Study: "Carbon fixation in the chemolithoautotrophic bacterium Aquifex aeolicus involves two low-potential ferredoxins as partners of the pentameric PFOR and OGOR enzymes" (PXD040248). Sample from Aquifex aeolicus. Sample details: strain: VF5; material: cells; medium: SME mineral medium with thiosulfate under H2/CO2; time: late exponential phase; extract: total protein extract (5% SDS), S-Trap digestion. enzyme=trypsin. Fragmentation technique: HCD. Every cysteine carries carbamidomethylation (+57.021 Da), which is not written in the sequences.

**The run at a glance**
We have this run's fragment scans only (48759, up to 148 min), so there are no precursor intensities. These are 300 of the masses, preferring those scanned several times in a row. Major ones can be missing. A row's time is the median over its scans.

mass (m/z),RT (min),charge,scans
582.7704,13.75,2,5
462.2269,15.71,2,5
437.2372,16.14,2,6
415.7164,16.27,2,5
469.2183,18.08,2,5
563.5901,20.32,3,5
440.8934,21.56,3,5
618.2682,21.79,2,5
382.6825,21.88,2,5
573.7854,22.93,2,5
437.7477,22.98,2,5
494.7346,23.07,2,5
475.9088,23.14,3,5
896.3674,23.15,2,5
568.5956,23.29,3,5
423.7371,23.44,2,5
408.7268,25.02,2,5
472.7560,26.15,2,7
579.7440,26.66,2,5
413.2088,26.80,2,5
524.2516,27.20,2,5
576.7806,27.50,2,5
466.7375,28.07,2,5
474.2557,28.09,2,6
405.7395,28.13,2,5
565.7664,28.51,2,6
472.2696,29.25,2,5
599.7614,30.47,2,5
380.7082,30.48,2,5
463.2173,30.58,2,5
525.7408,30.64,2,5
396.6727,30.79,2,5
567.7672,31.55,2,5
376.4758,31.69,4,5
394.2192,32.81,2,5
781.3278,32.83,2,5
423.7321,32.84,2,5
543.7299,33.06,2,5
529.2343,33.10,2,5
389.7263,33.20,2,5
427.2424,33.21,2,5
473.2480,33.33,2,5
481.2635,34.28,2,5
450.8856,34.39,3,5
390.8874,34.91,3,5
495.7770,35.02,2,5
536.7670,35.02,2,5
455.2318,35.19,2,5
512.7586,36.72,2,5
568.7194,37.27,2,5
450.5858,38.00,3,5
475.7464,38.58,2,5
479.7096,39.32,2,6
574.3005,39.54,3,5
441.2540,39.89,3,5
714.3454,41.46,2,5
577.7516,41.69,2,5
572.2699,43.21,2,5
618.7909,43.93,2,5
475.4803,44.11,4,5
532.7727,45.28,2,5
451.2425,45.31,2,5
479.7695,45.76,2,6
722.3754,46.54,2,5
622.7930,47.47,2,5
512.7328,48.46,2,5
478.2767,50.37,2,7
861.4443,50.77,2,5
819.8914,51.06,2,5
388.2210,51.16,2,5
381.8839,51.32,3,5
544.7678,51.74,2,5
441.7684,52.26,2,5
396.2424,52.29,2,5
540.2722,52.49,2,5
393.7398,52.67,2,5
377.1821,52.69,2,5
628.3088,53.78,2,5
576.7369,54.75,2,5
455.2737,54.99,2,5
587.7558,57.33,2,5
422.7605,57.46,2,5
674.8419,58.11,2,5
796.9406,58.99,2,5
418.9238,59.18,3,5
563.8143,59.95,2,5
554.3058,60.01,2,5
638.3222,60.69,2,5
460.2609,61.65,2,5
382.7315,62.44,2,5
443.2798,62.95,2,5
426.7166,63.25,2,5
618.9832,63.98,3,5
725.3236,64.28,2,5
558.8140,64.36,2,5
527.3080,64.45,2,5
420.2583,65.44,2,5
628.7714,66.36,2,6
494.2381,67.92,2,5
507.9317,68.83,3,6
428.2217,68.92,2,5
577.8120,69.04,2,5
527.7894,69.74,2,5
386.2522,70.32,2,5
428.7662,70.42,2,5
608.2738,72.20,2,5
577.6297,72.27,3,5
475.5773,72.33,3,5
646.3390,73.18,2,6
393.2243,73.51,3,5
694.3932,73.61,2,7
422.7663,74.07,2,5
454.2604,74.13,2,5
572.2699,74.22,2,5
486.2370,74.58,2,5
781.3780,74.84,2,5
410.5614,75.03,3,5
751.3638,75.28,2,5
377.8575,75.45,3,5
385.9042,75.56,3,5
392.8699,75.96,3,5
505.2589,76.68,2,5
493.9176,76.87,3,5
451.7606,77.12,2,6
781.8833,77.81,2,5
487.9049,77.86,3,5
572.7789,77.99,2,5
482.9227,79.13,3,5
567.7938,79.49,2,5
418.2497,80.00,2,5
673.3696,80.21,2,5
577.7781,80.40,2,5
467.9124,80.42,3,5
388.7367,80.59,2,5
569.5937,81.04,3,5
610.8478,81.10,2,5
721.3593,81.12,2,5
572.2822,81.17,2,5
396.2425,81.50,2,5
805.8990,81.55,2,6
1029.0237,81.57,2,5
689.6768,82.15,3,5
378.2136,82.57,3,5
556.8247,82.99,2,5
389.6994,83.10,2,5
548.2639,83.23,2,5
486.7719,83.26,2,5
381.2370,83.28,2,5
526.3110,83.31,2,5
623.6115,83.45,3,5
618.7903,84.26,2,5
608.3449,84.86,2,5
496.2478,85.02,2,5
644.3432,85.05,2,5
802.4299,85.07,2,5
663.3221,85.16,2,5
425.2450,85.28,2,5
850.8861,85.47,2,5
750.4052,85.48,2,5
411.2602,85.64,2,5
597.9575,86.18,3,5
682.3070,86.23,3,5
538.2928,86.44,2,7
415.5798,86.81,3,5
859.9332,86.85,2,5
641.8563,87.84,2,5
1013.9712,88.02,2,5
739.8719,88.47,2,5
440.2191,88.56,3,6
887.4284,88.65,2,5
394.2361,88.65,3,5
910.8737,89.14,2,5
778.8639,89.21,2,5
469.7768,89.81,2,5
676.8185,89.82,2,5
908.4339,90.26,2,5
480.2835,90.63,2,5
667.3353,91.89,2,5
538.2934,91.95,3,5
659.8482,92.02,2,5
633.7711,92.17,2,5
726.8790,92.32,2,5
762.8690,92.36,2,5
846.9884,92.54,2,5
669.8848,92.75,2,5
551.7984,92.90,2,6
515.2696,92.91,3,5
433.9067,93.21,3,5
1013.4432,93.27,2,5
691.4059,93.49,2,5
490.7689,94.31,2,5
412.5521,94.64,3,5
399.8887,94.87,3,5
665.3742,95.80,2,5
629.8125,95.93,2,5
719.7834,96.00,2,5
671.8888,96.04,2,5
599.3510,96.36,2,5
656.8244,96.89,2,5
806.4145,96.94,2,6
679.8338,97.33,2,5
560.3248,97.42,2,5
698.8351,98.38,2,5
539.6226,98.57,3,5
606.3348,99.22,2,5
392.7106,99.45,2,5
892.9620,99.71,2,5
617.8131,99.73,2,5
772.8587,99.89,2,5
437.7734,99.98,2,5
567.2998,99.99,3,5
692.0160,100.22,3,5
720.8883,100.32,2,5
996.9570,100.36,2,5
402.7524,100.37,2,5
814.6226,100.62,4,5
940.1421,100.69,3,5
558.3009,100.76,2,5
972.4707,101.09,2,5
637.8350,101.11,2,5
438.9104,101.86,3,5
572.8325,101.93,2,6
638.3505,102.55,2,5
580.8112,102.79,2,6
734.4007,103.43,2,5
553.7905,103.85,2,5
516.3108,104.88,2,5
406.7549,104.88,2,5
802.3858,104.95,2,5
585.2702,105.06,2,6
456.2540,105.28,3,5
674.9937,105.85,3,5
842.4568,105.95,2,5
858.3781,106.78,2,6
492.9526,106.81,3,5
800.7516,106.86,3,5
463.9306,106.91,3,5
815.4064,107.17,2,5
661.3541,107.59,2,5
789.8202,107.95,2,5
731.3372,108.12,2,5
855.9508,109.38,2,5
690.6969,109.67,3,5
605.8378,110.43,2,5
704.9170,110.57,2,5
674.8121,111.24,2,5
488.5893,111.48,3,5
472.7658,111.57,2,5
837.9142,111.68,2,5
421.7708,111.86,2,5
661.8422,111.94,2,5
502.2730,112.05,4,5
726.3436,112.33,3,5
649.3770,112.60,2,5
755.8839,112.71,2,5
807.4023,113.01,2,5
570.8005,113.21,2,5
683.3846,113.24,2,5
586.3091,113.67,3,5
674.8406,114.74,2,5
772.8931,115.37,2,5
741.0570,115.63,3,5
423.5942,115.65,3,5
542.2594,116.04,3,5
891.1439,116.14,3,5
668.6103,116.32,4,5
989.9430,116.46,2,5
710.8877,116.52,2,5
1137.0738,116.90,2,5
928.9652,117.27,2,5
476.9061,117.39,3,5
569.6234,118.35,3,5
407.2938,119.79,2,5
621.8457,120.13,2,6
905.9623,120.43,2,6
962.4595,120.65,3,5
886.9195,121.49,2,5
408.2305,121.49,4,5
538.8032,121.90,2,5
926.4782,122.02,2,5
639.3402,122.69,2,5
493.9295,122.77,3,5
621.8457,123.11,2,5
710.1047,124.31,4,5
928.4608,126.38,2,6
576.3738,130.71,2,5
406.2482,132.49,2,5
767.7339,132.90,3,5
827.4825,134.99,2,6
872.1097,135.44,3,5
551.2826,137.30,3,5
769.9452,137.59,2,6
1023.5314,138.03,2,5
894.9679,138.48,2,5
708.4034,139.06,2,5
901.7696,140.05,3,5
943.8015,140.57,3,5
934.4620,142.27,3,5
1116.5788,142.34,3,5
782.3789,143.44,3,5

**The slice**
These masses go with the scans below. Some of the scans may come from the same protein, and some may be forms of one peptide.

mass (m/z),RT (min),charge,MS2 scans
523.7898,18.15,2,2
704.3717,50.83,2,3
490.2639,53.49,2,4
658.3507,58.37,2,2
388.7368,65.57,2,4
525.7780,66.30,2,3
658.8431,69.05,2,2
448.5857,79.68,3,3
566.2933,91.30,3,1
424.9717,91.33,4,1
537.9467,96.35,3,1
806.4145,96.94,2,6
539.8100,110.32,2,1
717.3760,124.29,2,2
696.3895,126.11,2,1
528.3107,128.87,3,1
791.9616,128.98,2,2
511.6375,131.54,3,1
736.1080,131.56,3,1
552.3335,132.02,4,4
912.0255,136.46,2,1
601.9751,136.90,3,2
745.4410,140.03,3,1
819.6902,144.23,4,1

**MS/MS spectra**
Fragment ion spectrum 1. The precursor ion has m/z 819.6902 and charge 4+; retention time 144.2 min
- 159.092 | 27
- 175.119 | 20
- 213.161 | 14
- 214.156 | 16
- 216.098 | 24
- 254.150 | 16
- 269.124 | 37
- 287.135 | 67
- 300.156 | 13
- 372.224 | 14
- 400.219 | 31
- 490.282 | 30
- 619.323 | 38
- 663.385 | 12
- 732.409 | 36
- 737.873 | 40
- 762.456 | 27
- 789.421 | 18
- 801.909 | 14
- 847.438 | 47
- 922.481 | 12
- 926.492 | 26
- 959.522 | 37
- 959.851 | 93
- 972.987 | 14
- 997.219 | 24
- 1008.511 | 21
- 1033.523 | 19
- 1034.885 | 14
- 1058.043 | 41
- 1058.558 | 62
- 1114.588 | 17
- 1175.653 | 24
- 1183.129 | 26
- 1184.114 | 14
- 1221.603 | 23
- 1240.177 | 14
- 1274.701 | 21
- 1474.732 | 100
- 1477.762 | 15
Hits:
1. ASQIVAEVLHIVAENVKPGVSTWDLEMIAR (0.99)
Source protein: Methionine aminopeptidase (map, O66489)
Fragment ions: 175.119 [y1]; 490.282 [y4]; 619.323 [y5]; 732.409 [y6]; 847.438 [y7]; 1033.523 [y8]; 1221.603 [y10]; 1474.732 [y13]; 737.873 [y13++]; 801.909 [y14++]; 972.987 [y17++]; 1008.511 [y18++]; 1058.043 [y19++]; 1114.588 [y20++]; 1183.129 [y21++]; 926.492 [y25+++]; 959.522 [y26+++]; 997.219 [y27+++]; 287.135 [b3]; 400.219 [b4]; 269.124 [b3-H2O]; 372.224 [a4]; 213.161 [internal IV]; 216.098 [internal SQ]; 254.150 [internal PGV]; 300.156 [internal VAE]; 159.092 [imm W]; 959.851 [y26+++ iso1]

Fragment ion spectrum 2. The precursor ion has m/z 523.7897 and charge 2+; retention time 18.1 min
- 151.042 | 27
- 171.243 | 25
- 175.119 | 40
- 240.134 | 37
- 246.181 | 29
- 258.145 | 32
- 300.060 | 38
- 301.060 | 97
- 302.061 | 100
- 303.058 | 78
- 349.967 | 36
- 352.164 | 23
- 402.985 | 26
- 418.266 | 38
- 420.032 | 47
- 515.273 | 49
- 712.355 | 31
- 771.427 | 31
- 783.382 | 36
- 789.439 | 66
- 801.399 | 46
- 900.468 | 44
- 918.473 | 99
Hits:
1. KEELETAVK (0.99)
Source protein: 6-carboxyhexanoate--CoA ligase (bioW, O67575)
Fragment ions: 246.181 [y2]; 418.266 [y4]; 789.439 [y7]; 918.473 [y8]; 258.145 [b2]; 801.399 [b7]; 900.468 [b8]; 771.427 [y7-H2O]; 240.134 [b2-H2O]; 712.355 [b6-H2O]; 783.382 [b7-H2O]; 515.273 [p-NH3++]

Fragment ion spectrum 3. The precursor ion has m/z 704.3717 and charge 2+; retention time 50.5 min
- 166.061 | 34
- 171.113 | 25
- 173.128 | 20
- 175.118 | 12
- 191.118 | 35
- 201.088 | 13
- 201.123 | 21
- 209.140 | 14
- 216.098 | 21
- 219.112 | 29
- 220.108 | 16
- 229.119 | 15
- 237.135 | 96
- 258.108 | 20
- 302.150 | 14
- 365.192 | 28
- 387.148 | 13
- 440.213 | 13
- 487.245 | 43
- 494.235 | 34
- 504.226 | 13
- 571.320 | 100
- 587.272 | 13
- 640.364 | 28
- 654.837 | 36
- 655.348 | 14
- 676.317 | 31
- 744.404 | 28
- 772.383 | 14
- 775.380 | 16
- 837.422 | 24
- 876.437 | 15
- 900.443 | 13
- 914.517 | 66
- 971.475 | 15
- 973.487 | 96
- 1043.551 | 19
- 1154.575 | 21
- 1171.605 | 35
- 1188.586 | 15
Hits:
1. VHQEPFVPNNVK (0.90)
Source protein: Methionine aminopeptidase (map, O66489)
Fragment ions: 571.320 [y5]; 914.517 [y8]; 1043.551 [y9]; 1171.605 [y10]; 654.837 [y11++]; 237.135 [b2]; 365.192 [b3]; 494.235 [b4]; 837.422 [b7]; 1154.575 [y10-NH3]; 209.140 [a2]; 258.108 [internal QE]

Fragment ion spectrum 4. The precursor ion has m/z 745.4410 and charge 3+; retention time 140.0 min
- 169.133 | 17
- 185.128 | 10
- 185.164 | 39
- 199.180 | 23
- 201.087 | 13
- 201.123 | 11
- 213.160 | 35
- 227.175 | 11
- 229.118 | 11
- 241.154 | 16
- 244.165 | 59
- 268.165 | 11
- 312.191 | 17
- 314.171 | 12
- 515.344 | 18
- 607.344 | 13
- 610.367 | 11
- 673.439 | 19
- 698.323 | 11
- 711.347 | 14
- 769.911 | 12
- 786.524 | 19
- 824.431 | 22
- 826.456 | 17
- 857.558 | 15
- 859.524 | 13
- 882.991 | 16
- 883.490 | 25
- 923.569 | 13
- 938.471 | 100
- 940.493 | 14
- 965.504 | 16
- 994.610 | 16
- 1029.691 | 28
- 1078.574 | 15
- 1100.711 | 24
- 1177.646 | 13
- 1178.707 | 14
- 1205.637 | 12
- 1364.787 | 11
Hits:
1. [+27.9949]-VLAFHDINPVAPVHILIIPK (0.50)
Source protein: Uncharacterized HIT-like protein aq_141 (aq_141, O66536), if the peptide is right
Fragment ions: 244.165 [y2]; 1029.691 [y9]; 515.344 [y9++]; 1100.711 [y10]; 241.154 [b2]; 312.191 [b3]; 711.347 [b6]; 824.431 [b7]; 938.471 [b8]; 1205.637 [b11]; 769.911 [b14++]; 826.456 [b15++]; 882.991 [b16++]; 213.160 [a2]; 185.128 [internal LA]; 199.180 [internal IL-CO]; 201.123 [internal DI-CO]; 227.175 [internal IL]; 229.118 [internal DI]; 268.165 [internal PVA]; 673.439 [internal PVHILI]; 883.490 [b16++ iso1]

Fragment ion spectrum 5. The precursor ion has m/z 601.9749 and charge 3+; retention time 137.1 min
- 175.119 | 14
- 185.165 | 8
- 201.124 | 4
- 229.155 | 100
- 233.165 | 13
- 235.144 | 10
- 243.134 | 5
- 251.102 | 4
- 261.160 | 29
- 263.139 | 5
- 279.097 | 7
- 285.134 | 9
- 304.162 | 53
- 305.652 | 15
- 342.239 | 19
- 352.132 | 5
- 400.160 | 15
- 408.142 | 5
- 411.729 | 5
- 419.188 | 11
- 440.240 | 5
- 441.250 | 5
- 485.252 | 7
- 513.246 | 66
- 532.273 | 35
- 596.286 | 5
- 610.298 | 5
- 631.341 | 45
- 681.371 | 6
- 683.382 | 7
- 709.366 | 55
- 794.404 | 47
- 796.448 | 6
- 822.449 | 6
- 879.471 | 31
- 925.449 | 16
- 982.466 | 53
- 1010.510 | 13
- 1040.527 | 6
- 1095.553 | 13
Hits:
1. HFDIPVIGMYVIDER (0.99)
Source protein: UspA domain-containing protein (aq_1024, O67136)
Fragment ions: 175.119 [y1]; 304.162 [y2]; 419.188 [y3]; 532.273 [y4]; 631.341 [y5]; 794.404 [y6]; 925.449 [y7]; 982.466 [y8]; 1095.553 [y9]; 285.134 [b2]; 400.160 [b3]; 513.246 [b4]; 610.298 [b5]; 305.652 [b5++]; 709.366 [b6]; 822.449 [b7]; 411.729 [b7++]; 879.471 [b8]; 440.240 [b8++]; 1010.510 [b9]; 485.252 [a4]; 681.371 [a6]; 235.144 [internal YV-CO]; 263.139 [internal YV]; 352.132 [internal GMY]

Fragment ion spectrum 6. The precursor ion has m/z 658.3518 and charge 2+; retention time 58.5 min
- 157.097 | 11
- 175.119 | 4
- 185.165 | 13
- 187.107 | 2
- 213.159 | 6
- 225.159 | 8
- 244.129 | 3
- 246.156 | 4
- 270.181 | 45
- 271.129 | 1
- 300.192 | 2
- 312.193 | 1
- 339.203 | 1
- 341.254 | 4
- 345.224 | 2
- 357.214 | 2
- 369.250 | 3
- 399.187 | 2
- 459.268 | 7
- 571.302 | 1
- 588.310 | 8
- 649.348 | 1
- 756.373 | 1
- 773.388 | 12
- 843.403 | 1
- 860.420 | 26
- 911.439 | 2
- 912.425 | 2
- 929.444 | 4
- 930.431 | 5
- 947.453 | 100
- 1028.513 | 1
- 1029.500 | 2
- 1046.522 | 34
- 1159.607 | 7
Hits:
1. GVLVSSNAENVAR (0.99)
Source protein: UspA domain-containing protein (aq_1024, O67136)
Fragment ions: 175.119 [y1]; 246.156 [y2]; 345.224 [y3]; 459.268 [y4]; 588.310 [y5]; 773.388 [y7]; 860.420 [y8]; 947.453 [y9]; 1046.522 [y10]; 1159.607 [y11]; 157.097 [b2]; 270.181 [b3]; 369.250 [b4]; 843.403 [y8-NH3]; 929.444 [y9-H2O]; 930.431 [y9-NH3]; 1028.513 [y10-H2O]; 1029.500 [y10-NH3]; 571.302 [y11-H2O++]; 341.254 [a4]; 649.348 [p-H2O++]; 185.165 [internal VL-CO]; 187.107 [internal VS]; 213.159 [internal VL]; 300.192 [internal LVS]

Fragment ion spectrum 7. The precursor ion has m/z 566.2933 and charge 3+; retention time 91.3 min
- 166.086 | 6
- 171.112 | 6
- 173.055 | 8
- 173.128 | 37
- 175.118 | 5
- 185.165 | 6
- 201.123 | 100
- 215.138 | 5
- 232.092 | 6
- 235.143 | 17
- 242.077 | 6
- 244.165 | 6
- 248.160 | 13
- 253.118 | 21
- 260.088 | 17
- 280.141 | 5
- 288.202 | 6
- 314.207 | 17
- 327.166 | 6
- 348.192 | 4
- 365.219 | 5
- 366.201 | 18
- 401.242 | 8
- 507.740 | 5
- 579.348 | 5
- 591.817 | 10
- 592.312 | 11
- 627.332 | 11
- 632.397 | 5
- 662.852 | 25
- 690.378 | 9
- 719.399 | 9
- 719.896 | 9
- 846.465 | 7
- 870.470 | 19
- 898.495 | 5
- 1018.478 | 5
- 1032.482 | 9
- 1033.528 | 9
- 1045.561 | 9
Hits:
1. DGSLAAHFEHTVAITK (0.99)
Source protein: Methionine aminopeptidase (map, O66489)
Fragment ions: 248.160 [y2]; 632.397 [y6]; 898.495 [y8]; 1045.561 [y9]; 591.817 [y10++]; 627.332 [y11++]; 662.852 [y12++]; 719.399 [y13++]; 173.055 [b2]; 260.088 [b3]; 242.077 [b3-H2O]; 232.092 [a3]; 280.141 [internal AAH]; 719.896 [y13++ iso1]

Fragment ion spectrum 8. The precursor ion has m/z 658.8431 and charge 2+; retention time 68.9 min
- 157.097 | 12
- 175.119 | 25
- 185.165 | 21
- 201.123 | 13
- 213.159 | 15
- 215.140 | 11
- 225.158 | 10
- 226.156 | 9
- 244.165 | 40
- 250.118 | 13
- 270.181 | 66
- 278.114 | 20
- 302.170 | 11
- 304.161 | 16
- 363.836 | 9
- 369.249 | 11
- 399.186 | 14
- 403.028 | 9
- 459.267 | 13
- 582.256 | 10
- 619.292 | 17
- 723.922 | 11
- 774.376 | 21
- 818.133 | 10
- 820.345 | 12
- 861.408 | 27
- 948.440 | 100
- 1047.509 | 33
Against scan 6, the neutral mass is about 0.98 Da heavier. Recurring here: that scan's b2, b3, b4, y1 and y4. Moved by the same mass: that scan's y7 to 774.376, y8 to 861.408, y9 to 948.440, y10 to 1047.509.
Hits:
1. GVLVSSN[+0.9840]AENVAR (0.85)
2. GVLVSSNAEN[+0.9840]VAR (0.05)
Source protein: UspA domain-containing protein (aq_1024, O67136)
Fragment ions, taking the likeliest candidate: 175.119 [y1]; 459.267 [y4]; 774.376 [y7]; 861.408 [y8]; 948.440 [y9]; 1047.509 [y10]; 157.097 [b2]; 270.181 [b3]; 369.249 [b4]; 185.165 [internal VL-CO]; 213.159 [internal VL]

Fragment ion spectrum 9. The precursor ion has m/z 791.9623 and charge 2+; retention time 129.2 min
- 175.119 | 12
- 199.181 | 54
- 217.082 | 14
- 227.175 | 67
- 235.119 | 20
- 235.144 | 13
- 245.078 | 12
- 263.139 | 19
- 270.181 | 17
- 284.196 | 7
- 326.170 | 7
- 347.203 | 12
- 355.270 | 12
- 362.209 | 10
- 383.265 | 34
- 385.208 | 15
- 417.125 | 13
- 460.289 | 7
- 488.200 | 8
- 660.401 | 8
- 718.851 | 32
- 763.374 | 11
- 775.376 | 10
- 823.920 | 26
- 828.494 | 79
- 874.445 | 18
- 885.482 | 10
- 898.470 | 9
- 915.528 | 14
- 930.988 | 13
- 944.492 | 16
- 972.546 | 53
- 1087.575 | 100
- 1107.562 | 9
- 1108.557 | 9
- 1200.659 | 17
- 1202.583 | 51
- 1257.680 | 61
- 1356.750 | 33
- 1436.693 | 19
Hits:
1. IIVGIDGSPASLIATR (0.99)
Source protein: UspA domain-containing protein (aq_1024, O67136)
Fragment ions: 175.119 [y1]; 347.203 [y3]; 460.289 [y4]; 660.401 [y6]; 828.494 [y8]; 915.528 [y9]; 972.546 [y10]; 1087.575 [y11]; 1200.659 [y12]; 1257.680 [y13]; 1356.750 [y14]; 227.175 [b2]; 383.265 [b4]; 199.181 [a2]; 355.270 [a4]; 270.181 [internal IVG]; 385.208 [internal VGID]

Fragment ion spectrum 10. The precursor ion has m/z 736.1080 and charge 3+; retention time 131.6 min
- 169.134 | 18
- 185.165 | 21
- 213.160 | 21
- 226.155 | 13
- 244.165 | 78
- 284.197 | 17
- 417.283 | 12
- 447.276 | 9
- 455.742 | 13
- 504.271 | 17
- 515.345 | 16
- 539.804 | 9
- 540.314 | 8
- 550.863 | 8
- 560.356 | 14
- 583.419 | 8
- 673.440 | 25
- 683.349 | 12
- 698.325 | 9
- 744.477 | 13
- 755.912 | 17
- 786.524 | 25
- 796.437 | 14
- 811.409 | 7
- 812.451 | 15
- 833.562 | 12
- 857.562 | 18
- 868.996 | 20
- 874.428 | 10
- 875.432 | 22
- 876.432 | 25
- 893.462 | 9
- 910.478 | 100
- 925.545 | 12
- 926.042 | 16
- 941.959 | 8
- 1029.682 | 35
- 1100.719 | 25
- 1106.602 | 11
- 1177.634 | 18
Hits:
1. VLAFHDINPVAPVHILIIPK (0.99)
Source protein: Uncharacterized HIT-like protein aq_141 (aq_141, O66536)
Fragment ions: 244.165 [y2]; 583.419 [y5]; 833.562 [y7]; 417.283 [y7++]; 1029.682 [y9]; 515.345 [y9++]; 1100.719 [y10]; 550.863 [y10++]; 213.160 [b2]; 284.197 [b3]; 683.349 [b6]; 796.437 [b7]; 910.478 [b8]; 455.742 [b8++]; 504.271 [b9++]; 1106.602 [b10]; 1177.634 [b11]; 755.912 [b14++]; 812.451 [b15++]; 868.996 [b16++]; 925.545 [b17++]; 226.155 [y2-H2O]; 185.165 [a2]; 560.356 [internal PVHIL]; 673.440 [internal PVHILI]; 926.042 [b17++ iso1]

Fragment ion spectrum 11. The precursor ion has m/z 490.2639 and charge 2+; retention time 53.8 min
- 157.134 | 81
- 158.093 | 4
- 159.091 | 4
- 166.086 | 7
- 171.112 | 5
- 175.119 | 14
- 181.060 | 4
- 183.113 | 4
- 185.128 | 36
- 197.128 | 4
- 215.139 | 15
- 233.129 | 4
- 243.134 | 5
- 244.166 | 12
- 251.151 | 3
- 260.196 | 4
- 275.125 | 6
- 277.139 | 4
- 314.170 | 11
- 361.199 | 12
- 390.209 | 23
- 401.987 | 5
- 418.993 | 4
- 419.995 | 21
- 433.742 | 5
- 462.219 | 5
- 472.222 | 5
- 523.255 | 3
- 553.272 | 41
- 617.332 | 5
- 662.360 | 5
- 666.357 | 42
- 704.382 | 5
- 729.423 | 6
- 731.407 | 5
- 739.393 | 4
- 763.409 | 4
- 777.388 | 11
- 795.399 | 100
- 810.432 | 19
Hits:
1. AIELYSQR (0.99)
Source protein: Methionine aminopeptidase (map, O66489)
Fragment ions: 175.119 [y1]; 390.209 [y3]; 553.272 [y4]; 277.139 [y4++]; 666.357 [y5]; 795.399 [y6]; 185.128 [b2]; 314.170 [b3]; 158.093 [y1-NH3]; 777.388 [y6-H2O]; 157.134 [a2]; 215.139 [internal IE-CO]; 243.134 [internal IE]

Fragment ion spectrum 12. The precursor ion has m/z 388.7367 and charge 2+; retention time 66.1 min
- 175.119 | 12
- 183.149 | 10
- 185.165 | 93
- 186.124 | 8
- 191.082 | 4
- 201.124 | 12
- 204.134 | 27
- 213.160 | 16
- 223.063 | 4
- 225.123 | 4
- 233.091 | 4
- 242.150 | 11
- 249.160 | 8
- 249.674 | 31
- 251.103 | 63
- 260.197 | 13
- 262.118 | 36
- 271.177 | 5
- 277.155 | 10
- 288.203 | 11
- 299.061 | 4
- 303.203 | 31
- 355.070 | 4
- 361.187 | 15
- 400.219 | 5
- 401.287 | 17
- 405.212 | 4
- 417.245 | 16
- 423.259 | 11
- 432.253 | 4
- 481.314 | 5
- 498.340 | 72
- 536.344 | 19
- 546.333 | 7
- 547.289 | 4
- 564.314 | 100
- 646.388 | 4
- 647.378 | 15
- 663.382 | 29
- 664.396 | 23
Hits:
1. LVFNVGK (0.99)
Source protein: Uncharacterized HIT-like protein aq_141 (aq_141, O66536)
Fragment ions: 204.134 [y2]; 303.203 [y3]; 417.245 [y4]; 564.314 [y5]; 663.382 [y6]; 213.160 [b2]; 186.124 [y2-H2O]; 400.219 [y4-NH3]; 547.289 [y5-NH3]; 185.165 [a2]; 262.118 [internal FN]; 361.187 [internal VFN]

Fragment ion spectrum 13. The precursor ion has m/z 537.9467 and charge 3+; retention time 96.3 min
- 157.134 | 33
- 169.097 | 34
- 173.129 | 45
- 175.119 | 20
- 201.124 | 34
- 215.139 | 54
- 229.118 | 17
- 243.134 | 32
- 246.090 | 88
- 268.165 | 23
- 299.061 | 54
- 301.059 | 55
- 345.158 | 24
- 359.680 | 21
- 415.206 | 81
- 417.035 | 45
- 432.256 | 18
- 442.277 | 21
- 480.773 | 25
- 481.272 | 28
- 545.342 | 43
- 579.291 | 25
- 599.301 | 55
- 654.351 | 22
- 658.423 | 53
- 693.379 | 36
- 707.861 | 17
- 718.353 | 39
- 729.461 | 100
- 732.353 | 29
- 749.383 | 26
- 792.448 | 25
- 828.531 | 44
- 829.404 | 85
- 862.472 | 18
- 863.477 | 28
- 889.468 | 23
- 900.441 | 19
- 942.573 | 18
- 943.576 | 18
Hits:
1. IAEDLGIAPDENLNK (0.90)
Source protein: Uncharacterized HIT-like protein aq_141 (aq_141, O66536)
Fragment ions: 732.353 [y6]; 829.404 [y7]; 415.206 [y7++]; 900.441 [y8]; 599.301 [b6]; 862.472 [b9-H2O]; 157.134 [a2]

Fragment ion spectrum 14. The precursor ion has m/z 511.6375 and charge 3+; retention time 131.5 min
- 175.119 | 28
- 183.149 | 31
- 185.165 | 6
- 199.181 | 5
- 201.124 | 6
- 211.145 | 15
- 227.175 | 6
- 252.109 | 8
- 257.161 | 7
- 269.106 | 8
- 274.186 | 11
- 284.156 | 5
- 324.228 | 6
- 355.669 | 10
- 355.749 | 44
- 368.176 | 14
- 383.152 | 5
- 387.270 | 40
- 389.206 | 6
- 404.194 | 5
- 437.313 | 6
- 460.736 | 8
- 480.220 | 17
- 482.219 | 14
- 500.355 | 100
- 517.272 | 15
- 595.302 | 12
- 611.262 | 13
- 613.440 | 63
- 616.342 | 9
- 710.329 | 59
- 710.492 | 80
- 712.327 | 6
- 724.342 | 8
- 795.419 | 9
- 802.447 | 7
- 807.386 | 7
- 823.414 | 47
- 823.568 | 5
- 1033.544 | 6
Hits:
1. VMHNLDLPLLLVR (0.99)
Source protein: UspA domain-containing protein (aq_1024, O67136)
Fragment ions: 175.119 [y1]; 274.186 [y2]; 387.270 [y3]; 500.355 [y4]; 613.440 [y5]; 710.492 [y6]; 355.749 [y6++]; 823.568 [y7]; 368.176 [b3]; 482.219 [b4]; 595.302 [b5]; 710.329 [b6]; 355.669 [b6++]; 823.414 [b7]; 460.736 [b8++]; 1033.544 [b9]; 517.272 [b9++]; 257.161 [y2-NH3]; 795.419 [a7]; 183.149 [internal LP-CO]; 199.181 [internal LL-CO]; 211.145 [internal LP]; 227.175 [internal LL]; 252.109 [internal HN]; 269.106 [internal MH]; 324.228 [internal LPL]; 383.152 [internal MHN]; 437.313 [internal LPLL]; 480.220 [internal HNLD]

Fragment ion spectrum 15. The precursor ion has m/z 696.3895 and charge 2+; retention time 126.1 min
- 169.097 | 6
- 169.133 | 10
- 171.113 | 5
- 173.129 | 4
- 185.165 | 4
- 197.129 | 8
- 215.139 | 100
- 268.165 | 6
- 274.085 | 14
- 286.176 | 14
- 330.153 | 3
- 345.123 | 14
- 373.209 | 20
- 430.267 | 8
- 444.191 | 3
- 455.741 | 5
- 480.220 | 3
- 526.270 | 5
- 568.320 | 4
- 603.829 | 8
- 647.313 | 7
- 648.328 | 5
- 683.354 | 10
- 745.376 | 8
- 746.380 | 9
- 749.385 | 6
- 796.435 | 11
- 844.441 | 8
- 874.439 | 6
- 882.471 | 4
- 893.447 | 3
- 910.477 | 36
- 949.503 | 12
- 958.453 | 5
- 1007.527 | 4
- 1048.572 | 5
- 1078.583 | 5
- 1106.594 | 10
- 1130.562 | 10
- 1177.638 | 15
Against scan 10, this peptide measures about 814.54 Da lighter. The peaks in common include scan 10's b6, b7, b8, b8++, b10 and b11. Moved by the same mass: that scan's y9 to 215.139 (y2 here), y10 to 286.176 (y3 here).
Hits:
1. VLAFHDINPVAPV (0.98)
Source protein: Uncharacterized HIT-like protein aq_141 (aq_141, O66536)
Fragment ions: 215.139 [y2]; 286.176 [y3]; 568.320 [b5]; 683.354 [b6]; 796.435 [b7]; 910.477 [b8]; 455.741 [b8++]; 1007.527 [b9]; 1106.594 [b10]; 1177.638 [b11]; 197.129 [y2-H2O]; 268.165 [y3-H2O]; 893.447 [b8-NH3]; 185.165 [a2]; 169.097 [internal AP]; 171.113 [internal VA]; 480.220 [internal HDIN]

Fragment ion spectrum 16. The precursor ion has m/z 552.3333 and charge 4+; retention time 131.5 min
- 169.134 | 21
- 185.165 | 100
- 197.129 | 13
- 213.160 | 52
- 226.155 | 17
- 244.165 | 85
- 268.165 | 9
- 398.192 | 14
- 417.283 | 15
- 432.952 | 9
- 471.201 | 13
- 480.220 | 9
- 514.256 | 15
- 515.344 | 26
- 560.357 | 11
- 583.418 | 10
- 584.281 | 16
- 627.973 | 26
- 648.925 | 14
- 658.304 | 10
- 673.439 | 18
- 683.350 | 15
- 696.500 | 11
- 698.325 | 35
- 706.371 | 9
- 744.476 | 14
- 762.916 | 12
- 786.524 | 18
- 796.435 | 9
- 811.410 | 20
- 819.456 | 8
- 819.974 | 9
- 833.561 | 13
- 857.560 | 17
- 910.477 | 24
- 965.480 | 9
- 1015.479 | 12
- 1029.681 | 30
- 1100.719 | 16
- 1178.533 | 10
The same neutral mass as scan 10, in a different charge state and at about the same time. Shared peaks include that scan's b8, y2, y5, y7, y7++, y9, y9++ and y10.
Hits:
1. VLAFHDINPVAPVHILIIPK (0.99)
Source protein: Uncharacterized HIT-like protein aq_141 (aq_141, O66536)
Fragment ions: 244.165 [y2]; 583.418 [y5]; 696.500 [y6]; 833.561 [y7]; 417.283 [y7++]; 1029.681 [y9]; 515.344 [y9++]; 1100.719 [y10]; 648.925 [y12++]; 432.952 [y12+++]; 213.160 [b2]; 683.350 [b6]; 796.435 [b7]; 910.477 [b8]; 226.155 [y2-H2O]; 185.165 [a2]; 169.134 [internal PV-CO]; 197.129 [internal PV]; 268.165 [internal PVA]; 471.201 [internal AFHD]; 480.220 [internal HDIN]; 560.357 [internal PVHIL]; 673.439 [internal PVHILI]

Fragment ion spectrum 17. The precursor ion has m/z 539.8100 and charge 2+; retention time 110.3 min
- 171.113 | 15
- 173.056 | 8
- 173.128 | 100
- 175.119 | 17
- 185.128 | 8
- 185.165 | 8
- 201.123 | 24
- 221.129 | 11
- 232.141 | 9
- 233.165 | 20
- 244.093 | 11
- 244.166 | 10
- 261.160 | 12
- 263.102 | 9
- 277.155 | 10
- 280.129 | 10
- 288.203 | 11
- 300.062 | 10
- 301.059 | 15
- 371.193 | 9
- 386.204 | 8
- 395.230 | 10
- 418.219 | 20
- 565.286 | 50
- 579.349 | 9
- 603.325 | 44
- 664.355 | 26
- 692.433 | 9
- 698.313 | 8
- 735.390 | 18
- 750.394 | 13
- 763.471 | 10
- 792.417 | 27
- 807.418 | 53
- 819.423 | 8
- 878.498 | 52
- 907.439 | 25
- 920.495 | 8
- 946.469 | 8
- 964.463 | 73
Hits:
1. TVDALALTFK (0.99)
Source protein: 6-carboxyhexanoate--CoA ligase (bioW, O67575)
Fragment ions: 395.230 [y3]; 579.349 [y5]; 692.433 [y6]; 763.471 [y7]; 878.498 [y8]; 201.123 [b2]; 277.155 [y2-NH3]; 173.128 [a2]; 371.193 [internal DALA]

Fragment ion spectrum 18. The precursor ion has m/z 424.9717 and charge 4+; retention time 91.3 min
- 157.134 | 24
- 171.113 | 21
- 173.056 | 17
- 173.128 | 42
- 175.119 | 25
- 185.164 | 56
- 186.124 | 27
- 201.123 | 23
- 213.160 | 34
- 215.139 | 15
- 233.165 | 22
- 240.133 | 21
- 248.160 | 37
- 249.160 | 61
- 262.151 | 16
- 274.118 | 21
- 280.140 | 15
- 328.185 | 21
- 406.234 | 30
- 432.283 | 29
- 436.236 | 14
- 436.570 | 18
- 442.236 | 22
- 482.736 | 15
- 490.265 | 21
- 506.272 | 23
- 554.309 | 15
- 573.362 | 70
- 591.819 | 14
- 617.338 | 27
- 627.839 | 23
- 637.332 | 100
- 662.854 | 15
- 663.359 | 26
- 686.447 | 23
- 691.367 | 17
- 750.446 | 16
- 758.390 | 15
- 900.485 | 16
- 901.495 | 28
Same neutral mass as scan 7, in a different charge state and at about the same time. Shared peaks include that scan's b2, y2, y10++ and y12++.
Hits:
1. DGSLAAHFEHTVAITK (0.90)
Source protein: Methionine aminopeptidase (map, O66489)
Fragment ions: 248.160 [y2]; 432.283 [y4]; 591.819 [y10++]; 662.854 [y12++]; 442.236 [y12+++]; 173.056 [b2]

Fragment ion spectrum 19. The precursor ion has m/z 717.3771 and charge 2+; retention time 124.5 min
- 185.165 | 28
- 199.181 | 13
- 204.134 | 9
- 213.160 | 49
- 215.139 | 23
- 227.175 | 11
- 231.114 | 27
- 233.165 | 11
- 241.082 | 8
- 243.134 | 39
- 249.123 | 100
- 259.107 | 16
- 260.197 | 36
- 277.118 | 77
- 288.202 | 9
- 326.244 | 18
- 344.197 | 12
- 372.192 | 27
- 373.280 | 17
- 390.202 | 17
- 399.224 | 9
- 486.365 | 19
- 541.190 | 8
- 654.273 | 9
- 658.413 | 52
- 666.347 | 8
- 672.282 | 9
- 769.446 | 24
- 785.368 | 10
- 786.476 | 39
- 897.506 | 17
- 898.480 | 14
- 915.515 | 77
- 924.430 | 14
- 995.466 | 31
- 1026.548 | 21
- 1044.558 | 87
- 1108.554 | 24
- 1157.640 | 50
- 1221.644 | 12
Hits:
1. EFLEEQGDLILK (0.99)
Source protein: UspA domain-containing protein (aq_1024, O67136)
Fragment ions: 260.197 [y2]; 373.280 [y3]; 486.365 [y4]; 658.413 [y6]; 786.476 [y7]; 915.515 [y8]; 1044.558 [y9]; 1157.640 [y10]; 277.118 [b2]; 390.202 [b3]; 769.446 [y7-NH3]; 897.506 [y8-H2O]; 898.480 [y8-NH3]; 1026.548 [y9-H2O]; 259.107 [b2-H2O]; 372.192 [b3-H2O]; 249.123 [a2]; 199.181 [internal LI-CO]; 215.139 [internal LE-CO]; 227.175 [internal LI]; 243.134 [internal LE]; 399.224 [internal GDLI]
Likely also present: VLILAEEAYEVGK/2 at m/z 717.40, with 204.134 [y2]; 213.160 [b2]; 326.244 [b3]; 666.347 [y6]; 924.430 [y8]; 995.466 [y9]; 1108.554 [y10]; 1221.644 [y11]

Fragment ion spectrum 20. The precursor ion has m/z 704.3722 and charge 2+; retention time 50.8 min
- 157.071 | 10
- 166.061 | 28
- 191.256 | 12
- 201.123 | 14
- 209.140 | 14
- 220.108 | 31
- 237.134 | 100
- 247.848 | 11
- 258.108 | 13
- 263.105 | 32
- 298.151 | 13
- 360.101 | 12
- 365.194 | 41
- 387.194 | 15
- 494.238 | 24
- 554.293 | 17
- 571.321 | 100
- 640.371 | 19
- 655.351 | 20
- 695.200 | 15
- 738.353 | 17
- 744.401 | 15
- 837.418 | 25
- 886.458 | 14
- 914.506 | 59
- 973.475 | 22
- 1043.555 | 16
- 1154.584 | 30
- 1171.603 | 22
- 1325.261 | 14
The same precursor as scan 3 and at about the same time. Recurring here: that scan's b2, b3, b4, b7, y5, y8, y9 and y10.
Hits:
1. VHQEPFVPNNVK (0.90)
Source protein: Methionine aminopeptidase (map, O66489)
Fragment ions: 571.321 [y5]; 914.506 [y8]; 1043.555 [y9]; 1171.603 [y10]; 237.134 [b2]; 365.194 [b3]; 494.238 [b4]; 738.353 [b6]; 837.418 [b7]; 554.293 [y5-NH3]; 1154.584 [y10-NH3]; 209.140 [a2]; 258.108 [internal QE]

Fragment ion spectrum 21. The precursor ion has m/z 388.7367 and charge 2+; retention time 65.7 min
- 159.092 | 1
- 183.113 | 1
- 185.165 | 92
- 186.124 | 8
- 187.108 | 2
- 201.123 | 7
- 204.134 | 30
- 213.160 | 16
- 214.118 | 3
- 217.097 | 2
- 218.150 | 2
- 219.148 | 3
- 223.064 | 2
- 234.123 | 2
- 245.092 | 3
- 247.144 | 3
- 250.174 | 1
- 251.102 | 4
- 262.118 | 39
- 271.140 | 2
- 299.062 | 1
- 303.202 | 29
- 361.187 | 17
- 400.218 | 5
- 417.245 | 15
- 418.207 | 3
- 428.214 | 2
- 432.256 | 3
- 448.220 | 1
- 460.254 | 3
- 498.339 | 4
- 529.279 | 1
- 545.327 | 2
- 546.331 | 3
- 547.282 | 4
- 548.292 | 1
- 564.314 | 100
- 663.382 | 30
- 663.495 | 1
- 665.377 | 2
The same precursor as scan 12 and at about the same time. The peaks in common include scan 12's b2, y2, y3, y4, y5 and y6.
Hits:
1. LVFNVGK (0.99)
Source protein: Uncharacterized HIT-like protein aq_141 (aq_141, O66536)
Fragment ions: 204.134 [y2]; 303.202 [y3]; 417.245 [y4]; 564.314 [y5]; 663.382 [y6]; 213.160 [b2]; 186.124 [y2-H2O]; 187.108 [y2-NH3]; 400.218 [y4-NH3]; 547.282 [y5-NH3]; 185.165 [a2]; 214.118 [internal NV]; 219.148 [internal VF-CO]; 234.123 [internal FN-CO]; 247.144 [internal VF]; 262.118 [internal FN]; 271.140 [internal NVG]; 361.187 [internal VFN]; 418.207 [internal FNVG]; 460.254 [internal VFNV]

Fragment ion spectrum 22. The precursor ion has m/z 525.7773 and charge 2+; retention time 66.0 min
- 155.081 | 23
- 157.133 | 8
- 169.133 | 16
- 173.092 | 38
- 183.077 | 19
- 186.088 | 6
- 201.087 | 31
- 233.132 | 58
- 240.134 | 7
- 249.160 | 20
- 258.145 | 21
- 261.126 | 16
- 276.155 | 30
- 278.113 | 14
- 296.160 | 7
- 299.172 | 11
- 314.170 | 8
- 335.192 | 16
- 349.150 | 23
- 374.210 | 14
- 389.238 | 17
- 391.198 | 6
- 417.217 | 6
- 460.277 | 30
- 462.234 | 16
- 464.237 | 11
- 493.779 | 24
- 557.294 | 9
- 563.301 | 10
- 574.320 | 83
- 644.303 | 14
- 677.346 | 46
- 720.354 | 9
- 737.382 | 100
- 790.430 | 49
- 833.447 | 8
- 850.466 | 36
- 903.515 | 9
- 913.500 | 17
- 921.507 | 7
Hits:
1. EALYNAIEK (0.99)
Source protein: Methionine aminopeptidase (map, O66489)
Fragment ions: 276.155 [y2]; 389.238 [y3]; 460.277 [y4]; 574.320 [y5]; 737.382 [y6]; 850.466 [y7]; 921.507 [y8]; 201.087 [b2]; 314.170 [b3]; 258.145 [y2-H2O]; 557.294 [y5-NH3]; 720.354 [y6-NH3]; 833.447 [y7-NH3]; 183.077 [b2-H2O]; 296.160 [b3-H2O]; 644.303 [b6-H2O]; 173.092 [a2]; 186.088 [internal NA]; 278.113 [internal YN]; 299.172 [internal NAI]; 349.150 [internal YNA]; 391.198 [internal LYN]; 462.234 [internal ALYN]
Likely also present: M[+15.9949]LINVESTK/2 at m/z 525.78, with 261.126 [b2]; 335.192 [y3]; 374.210 [b3]; 464.237 [y4]; 563.301 [y5]; 677.346 [y6]; 790.430 [y7]; 903.515 [y8]

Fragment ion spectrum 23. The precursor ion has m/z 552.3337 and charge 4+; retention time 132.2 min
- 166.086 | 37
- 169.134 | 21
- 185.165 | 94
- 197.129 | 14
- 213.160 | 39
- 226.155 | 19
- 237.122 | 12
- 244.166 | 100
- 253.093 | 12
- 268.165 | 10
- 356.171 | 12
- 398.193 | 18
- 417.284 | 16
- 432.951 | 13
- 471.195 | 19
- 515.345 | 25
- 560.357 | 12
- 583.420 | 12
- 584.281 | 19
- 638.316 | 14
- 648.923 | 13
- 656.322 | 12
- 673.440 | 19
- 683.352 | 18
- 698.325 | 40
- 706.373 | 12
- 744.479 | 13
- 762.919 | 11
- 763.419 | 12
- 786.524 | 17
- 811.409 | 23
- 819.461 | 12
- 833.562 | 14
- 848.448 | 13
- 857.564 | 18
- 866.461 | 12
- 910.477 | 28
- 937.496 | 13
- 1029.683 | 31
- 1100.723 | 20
The same precursor as scan 16. The peaks in common include that scan's y5, y7, y7++, y9, y9++, y10, y12++ and y12+++.
Hits:
1. VLAFHDINPVAPVHILIIPK (0.90)
Source protein: Uncharacterized HIT-like protein aq_141 (aq_141, O66536)
Fragment ions: 244.166 [y2]; 583.420 [y5]; 833.562 [y7]; 417.284 [y7++]; 1029.683 [y9]; 515.345 [y9++]; 1100.723 [y10]; 648.923 [y12++]; 432.951 [y12+++]; 213.160 [b2]; 683.352 [b6]; 910.477 [b8]; 226.155 [y2-H2O]; 185.165 [a2]; 169.134 [internal PV-CO]; 197.129 [internal PV]; 253.093 [internal HD]; 268.165 [internal PVA]; 356.171 [internal AFH]; 471.195 [internal AFHD]; 560.357 [internal PVHIL]; 673.440 [internal PVHILI]

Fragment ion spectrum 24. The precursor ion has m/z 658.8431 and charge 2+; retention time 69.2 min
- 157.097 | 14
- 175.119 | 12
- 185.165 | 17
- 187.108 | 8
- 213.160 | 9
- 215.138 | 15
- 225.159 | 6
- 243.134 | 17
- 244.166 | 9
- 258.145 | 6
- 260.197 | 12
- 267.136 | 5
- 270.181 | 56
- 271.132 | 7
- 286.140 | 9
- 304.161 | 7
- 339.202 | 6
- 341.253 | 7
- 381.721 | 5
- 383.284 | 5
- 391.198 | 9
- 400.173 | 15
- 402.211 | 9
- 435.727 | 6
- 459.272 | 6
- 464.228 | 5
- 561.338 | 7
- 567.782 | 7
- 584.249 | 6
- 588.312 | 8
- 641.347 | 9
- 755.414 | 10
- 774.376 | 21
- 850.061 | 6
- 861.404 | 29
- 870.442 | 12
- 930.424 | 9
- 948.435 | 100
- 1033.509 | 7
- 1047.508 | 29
The same precursor as scan 8 and at about the same time. Recurring here: that scan's b2, b3, y1, y4, y7, y8, y9 and y10.
Hits:
1. GVLVSSN[+0.9840]AENVAR (0.95)
Source protein: UspA domain-containing protein (aq_1024, O67136)
Fragment ions: 175.119 [y1]; 459.272 [y4]; 588.312 [y5]; 774.376 [y7]; 861.404 [y8]; 948.435 [y9]; 1047.508 [y10]; 157.097 [b2]; 270.181 [b3]; 641.347 [y6-H2O]; 930.424 [y9-H2O]; 185.165 [internal VL-CO]; 187.108 [internal VS]; 213.160 [internal VL]

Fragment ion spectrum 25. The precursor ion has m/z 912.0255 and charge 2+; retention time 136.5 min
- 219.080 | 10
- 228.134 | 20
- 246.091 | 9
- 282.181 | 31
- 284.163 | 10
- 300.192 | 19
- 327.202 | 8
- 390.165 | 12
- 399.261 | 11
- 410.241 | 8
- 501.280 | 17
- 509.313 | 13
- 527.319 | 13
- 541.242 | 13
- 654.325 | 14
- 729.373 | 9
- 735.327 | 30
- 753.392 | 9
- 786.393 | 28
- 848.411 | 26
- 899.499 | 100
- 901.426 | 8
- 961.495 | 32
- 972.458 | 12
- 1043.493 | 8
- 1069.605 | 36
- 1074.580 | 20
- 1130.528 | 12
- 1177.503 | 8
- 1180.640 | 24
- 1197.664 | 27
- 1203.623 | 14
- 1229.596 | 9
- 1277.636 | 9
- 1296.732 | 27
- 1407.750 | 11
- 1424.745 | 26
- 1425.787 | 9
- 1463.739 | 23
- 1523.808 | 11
Hits:
1. VSIVQVQGIPWQEIVK (0.90)
Source protein: UspA domain-containing protein (aq_1024, O67136)
Fragment ions: 899.499 [y7]; 1069.605 [y9]; 1197.664 [y10]; 1296.732 [y11]; 300.192 [b3]; 399.261 [b4]; 527.319 [b5]; 1180.640 [y10-NH3]; 282.181 [b3-H2O]; 509.313 [b5-H2O]; 228.134 [internal VQ]; 327.202 [internal VQV]; 541.242 [internal PWQE]; 654.325 [internal PWQEI]; 753.392 [internal PWQEIV]

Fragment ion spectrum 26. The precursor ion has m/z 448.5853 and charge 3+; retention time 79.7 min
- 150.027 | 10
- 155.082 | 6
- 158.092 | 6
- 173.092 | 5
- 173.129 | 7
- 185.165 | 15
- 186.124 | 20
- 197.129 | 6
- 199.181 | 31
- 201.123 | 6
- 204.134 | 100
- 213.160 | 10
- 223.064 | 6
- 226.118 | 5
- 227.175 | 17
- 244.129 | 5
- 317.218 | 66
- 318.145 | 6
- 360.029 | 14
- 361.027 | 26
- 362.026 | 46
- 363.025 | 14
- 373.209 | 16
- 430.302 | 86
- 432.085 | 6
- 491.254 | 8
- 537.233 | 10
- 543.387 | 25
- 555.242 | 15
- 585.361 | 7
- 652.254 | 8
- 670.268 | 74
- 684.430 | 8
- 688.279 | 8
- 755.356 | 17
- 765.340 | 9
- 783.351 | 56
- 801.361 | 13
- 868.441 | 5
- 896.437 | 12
Hits:
1. EADKEDLILIGK (0.90)
Source protein: UspA domain-containing protein (aq_1024, O67136)
Fragment ions: 204.134 [y2]; 317.218 [y3]; 430.302 [y4]; 543.387 [y5]; 688.279 [b6]; 801.361 [b7]; 186.124 [y2-H2O]; 555.242 [b5-H2O]; 670.268 [b6-H2O]; 783.351 [b7-H2O]; 896.437 [b8-H2O]; 173.092 [a2]; 199.181 [internal LI-CO]; 227.175 [internal LI]; 244.129 [internal DK]

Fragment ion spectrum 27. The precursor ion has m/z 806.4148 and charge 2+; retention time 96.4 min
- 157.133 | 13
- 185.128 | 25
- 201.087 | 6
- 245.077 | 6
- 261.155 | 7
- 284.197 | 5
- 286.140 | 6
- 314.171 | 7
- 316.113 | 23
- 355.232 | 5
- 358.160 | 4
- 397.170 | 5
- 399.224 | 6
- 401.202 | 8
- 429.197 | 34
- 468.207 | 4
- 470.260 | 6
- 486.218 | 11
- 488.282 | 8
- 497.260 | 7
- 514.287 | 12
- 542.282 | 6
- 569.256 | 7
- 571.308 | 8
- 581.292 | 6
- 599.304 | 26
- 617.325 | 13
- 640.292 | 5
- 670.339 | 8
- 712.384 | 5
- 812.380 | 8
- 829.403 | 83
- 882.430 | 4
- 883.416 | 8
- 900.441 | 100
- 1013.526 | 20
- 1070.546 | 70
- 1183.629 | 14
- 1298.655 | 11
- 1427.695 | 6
The same neutral mass as scan 13, in a different charge state and at about the same time. Recurring here: scan 13's b6, y7 and y8.
Hits:
1. IAEDLGIAPDENLNK (0.99)
Source protein: Uncharacterized HIT-like protein aq_141 (aq_141, O66536)
Fragment ions: 261.155 [y2]; 488.282 [y4]; 617.325 [y5]; 829.403 [y7]; 900.441 [y8]; 1013.526 [y9]; 1070.546 [y10]; 1183.629 [y11]; 1298.655 [y12]; 1427.695 [y13]; 185.128 [b2]; 314.171 [b3]; 429.197 [b4]; 542.282 [b5]; 599.304 [b6]; 712.384 [b7]; 812.380 [y7-NH3]; 882.430 [y8-H2O]; 883.416 [y8-NH3]; 581.292 [b6-H2O]; 157.133 [a2]; 401.202 [a4]; 514.287 [a5]; 571.308 [a6]; 201.087 [internal AE]; 245.077 [internal ED]; 284.197 [internal LGI]; 286.140 [internal DLG]; 316.113 [internal AED]; 355.232 [internal LGIA]; 358.160 [internal EDL]; 399.224 [internal DLGI]; 569.256 [internal PDENL]

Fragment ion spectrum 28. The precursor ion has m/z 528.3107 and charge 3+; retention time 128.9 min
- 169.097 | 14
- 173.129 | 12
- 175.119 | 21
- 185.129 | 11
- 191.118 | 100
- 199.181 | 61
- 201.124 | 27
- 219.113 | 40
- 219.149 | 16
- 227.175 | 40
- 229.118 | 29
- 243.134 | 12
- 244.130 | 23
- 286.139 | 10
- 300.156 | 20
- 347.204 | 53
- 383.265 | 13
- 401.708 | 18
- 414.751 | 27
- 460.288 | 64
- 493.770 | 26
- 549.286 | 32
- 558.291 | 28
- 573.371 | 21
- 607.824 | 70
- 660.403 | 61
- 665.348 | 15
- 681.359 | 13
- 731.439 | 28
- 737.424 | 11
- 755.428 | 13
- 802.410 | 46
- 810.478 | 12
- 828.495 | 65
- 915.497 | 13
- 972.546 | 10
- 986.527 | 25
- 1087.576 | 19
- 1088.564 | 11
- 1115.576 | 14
The same neutral mass as scan 9, at another charge and at about the same time. Shared peaks include scan 9's b4, y1, y3, y4, y6, y8, y10 and y11.
Hits:
1. IIVGIDGSPASLIATR (0.99)
Source protein: UspA domain-containing protein (aq_1024, O67136)
Fragment ions: 175.119 [y1]; 347.204 [y3]; 460.288 [y4]; 573.371 [y5]; 660.403 [y6]; 731.439 [y7]; 828.495 [y8]; 414.751 [y8++]; 972.546 [y10]; 1087.576 [y11]; 227.175 [b2]; 383.265 [b4]; 755.428 [b8]; 810.478 [y8-H2O]; 737.424 [b8-H2O]; 199.181 [a2]; 169.097 [internal PA]; 173.129 [internal SL-CO]; 185.129 [internal IA]; 201.124 [internal SL]; 229.118 [internal ID]; 286.139 [internal GID]

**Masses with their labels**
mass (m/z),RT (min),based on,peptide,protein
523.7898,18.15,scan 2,KEELETAVK,bioW
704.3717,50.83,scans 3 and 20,VHQEPFVPNNVK,map
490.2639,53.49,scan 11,AIELYSQR,map
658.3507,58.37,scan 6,GVLVSSNAENVAR,UspA domain-containing protein (O67136)
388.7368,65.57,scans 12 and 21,LVFNVGK,aq_141
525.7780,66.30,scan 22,EALYNAIEK,map
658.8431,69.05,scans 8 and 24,GVLVSSN[+0.9840]AENVAR,UspA domain-containing protein (O67136)
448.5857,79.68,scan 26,EADKEDLILIGK,UspA domain-containing protein (O67136)
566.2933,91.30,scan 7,DGSLAAHFEHTVAITK,map
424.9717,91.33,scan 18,DGSLAAHFEHTVAITK,map
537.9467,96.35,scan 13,IAEDLGIAPDENLNK,aq_141
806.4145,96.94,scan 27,IAEDLGIAPDENLNK,aq_141
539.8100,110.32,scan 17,TVDALALTFK,bioW
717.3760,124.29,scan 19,EFLEEQGDLILK,UspA domain-containing protein (O67136)
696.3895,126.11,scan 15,VLAFHDINPVAPV,aq_141
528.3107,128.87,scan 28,IIVGIDGSPASLIATR,UspA domain-containing protein (O67136)
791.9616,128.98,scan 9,IIVGIDGSPASLIATR,UspA domain-containing protein (O67136)
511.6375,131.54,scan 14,VMHNLDLPLLLVR,UspA domain-containing protein (O67136)
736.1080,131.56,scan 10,VLAFHDINPVAPVHILIIPK,aq_141
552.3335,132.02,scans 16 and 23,VLAFHDINPVAPVHILIIPK,aq_141
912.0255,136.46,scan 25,VSIVQVQGIPWQEIVK,UspA domain-containing protein (O67136)
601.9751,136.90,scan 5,HFDIPVIGMYVIDER,UspA domain-containing protein (O67136)
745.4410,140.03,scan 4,[+27.9949]-VLAFHDINPVAPVHILIIPK (uncertain),"aq_141, if the peptide is right"
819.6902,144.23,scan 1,ASQIVAEVLHIVAENVKPGVSTWDLEMIAR,map

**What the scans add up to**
- Scans 1, 3, 7, 11, 18, 20 and 22: 5 peptides of Methionine aminopeptidase (map, O66489). These scans cover residues 2-9, 17-46, 136-144, 182-193 and 234-249 of its 258 residues.
- Scans 2 and 17: 2 peptides of 6-carboxyhexanoate--CoA ligase (bioW, O67575). These scans cover residues 26-34 and 160-169 of its 240 residues.
- Scans 5, 6, 8, 9, 14, 19, 24, 25, 26 and 28: 7 peptides of UspA domain-containing protein (aq_1024, O67136). These scans cover residues 6-21, 29-43, 71-82, 95-122, 130-142 and 263-275 of its 281 residues.
- Scans 10, 12, 13, 15, 16, 21, 23 and 27: 4 peptides of Uncharacterized HIT-like protein aq_141 (aq_141, O66536). These scans cover residues 27-46, 73-87 and 91-97 of its 121 residues. Scan 4 may belong here too.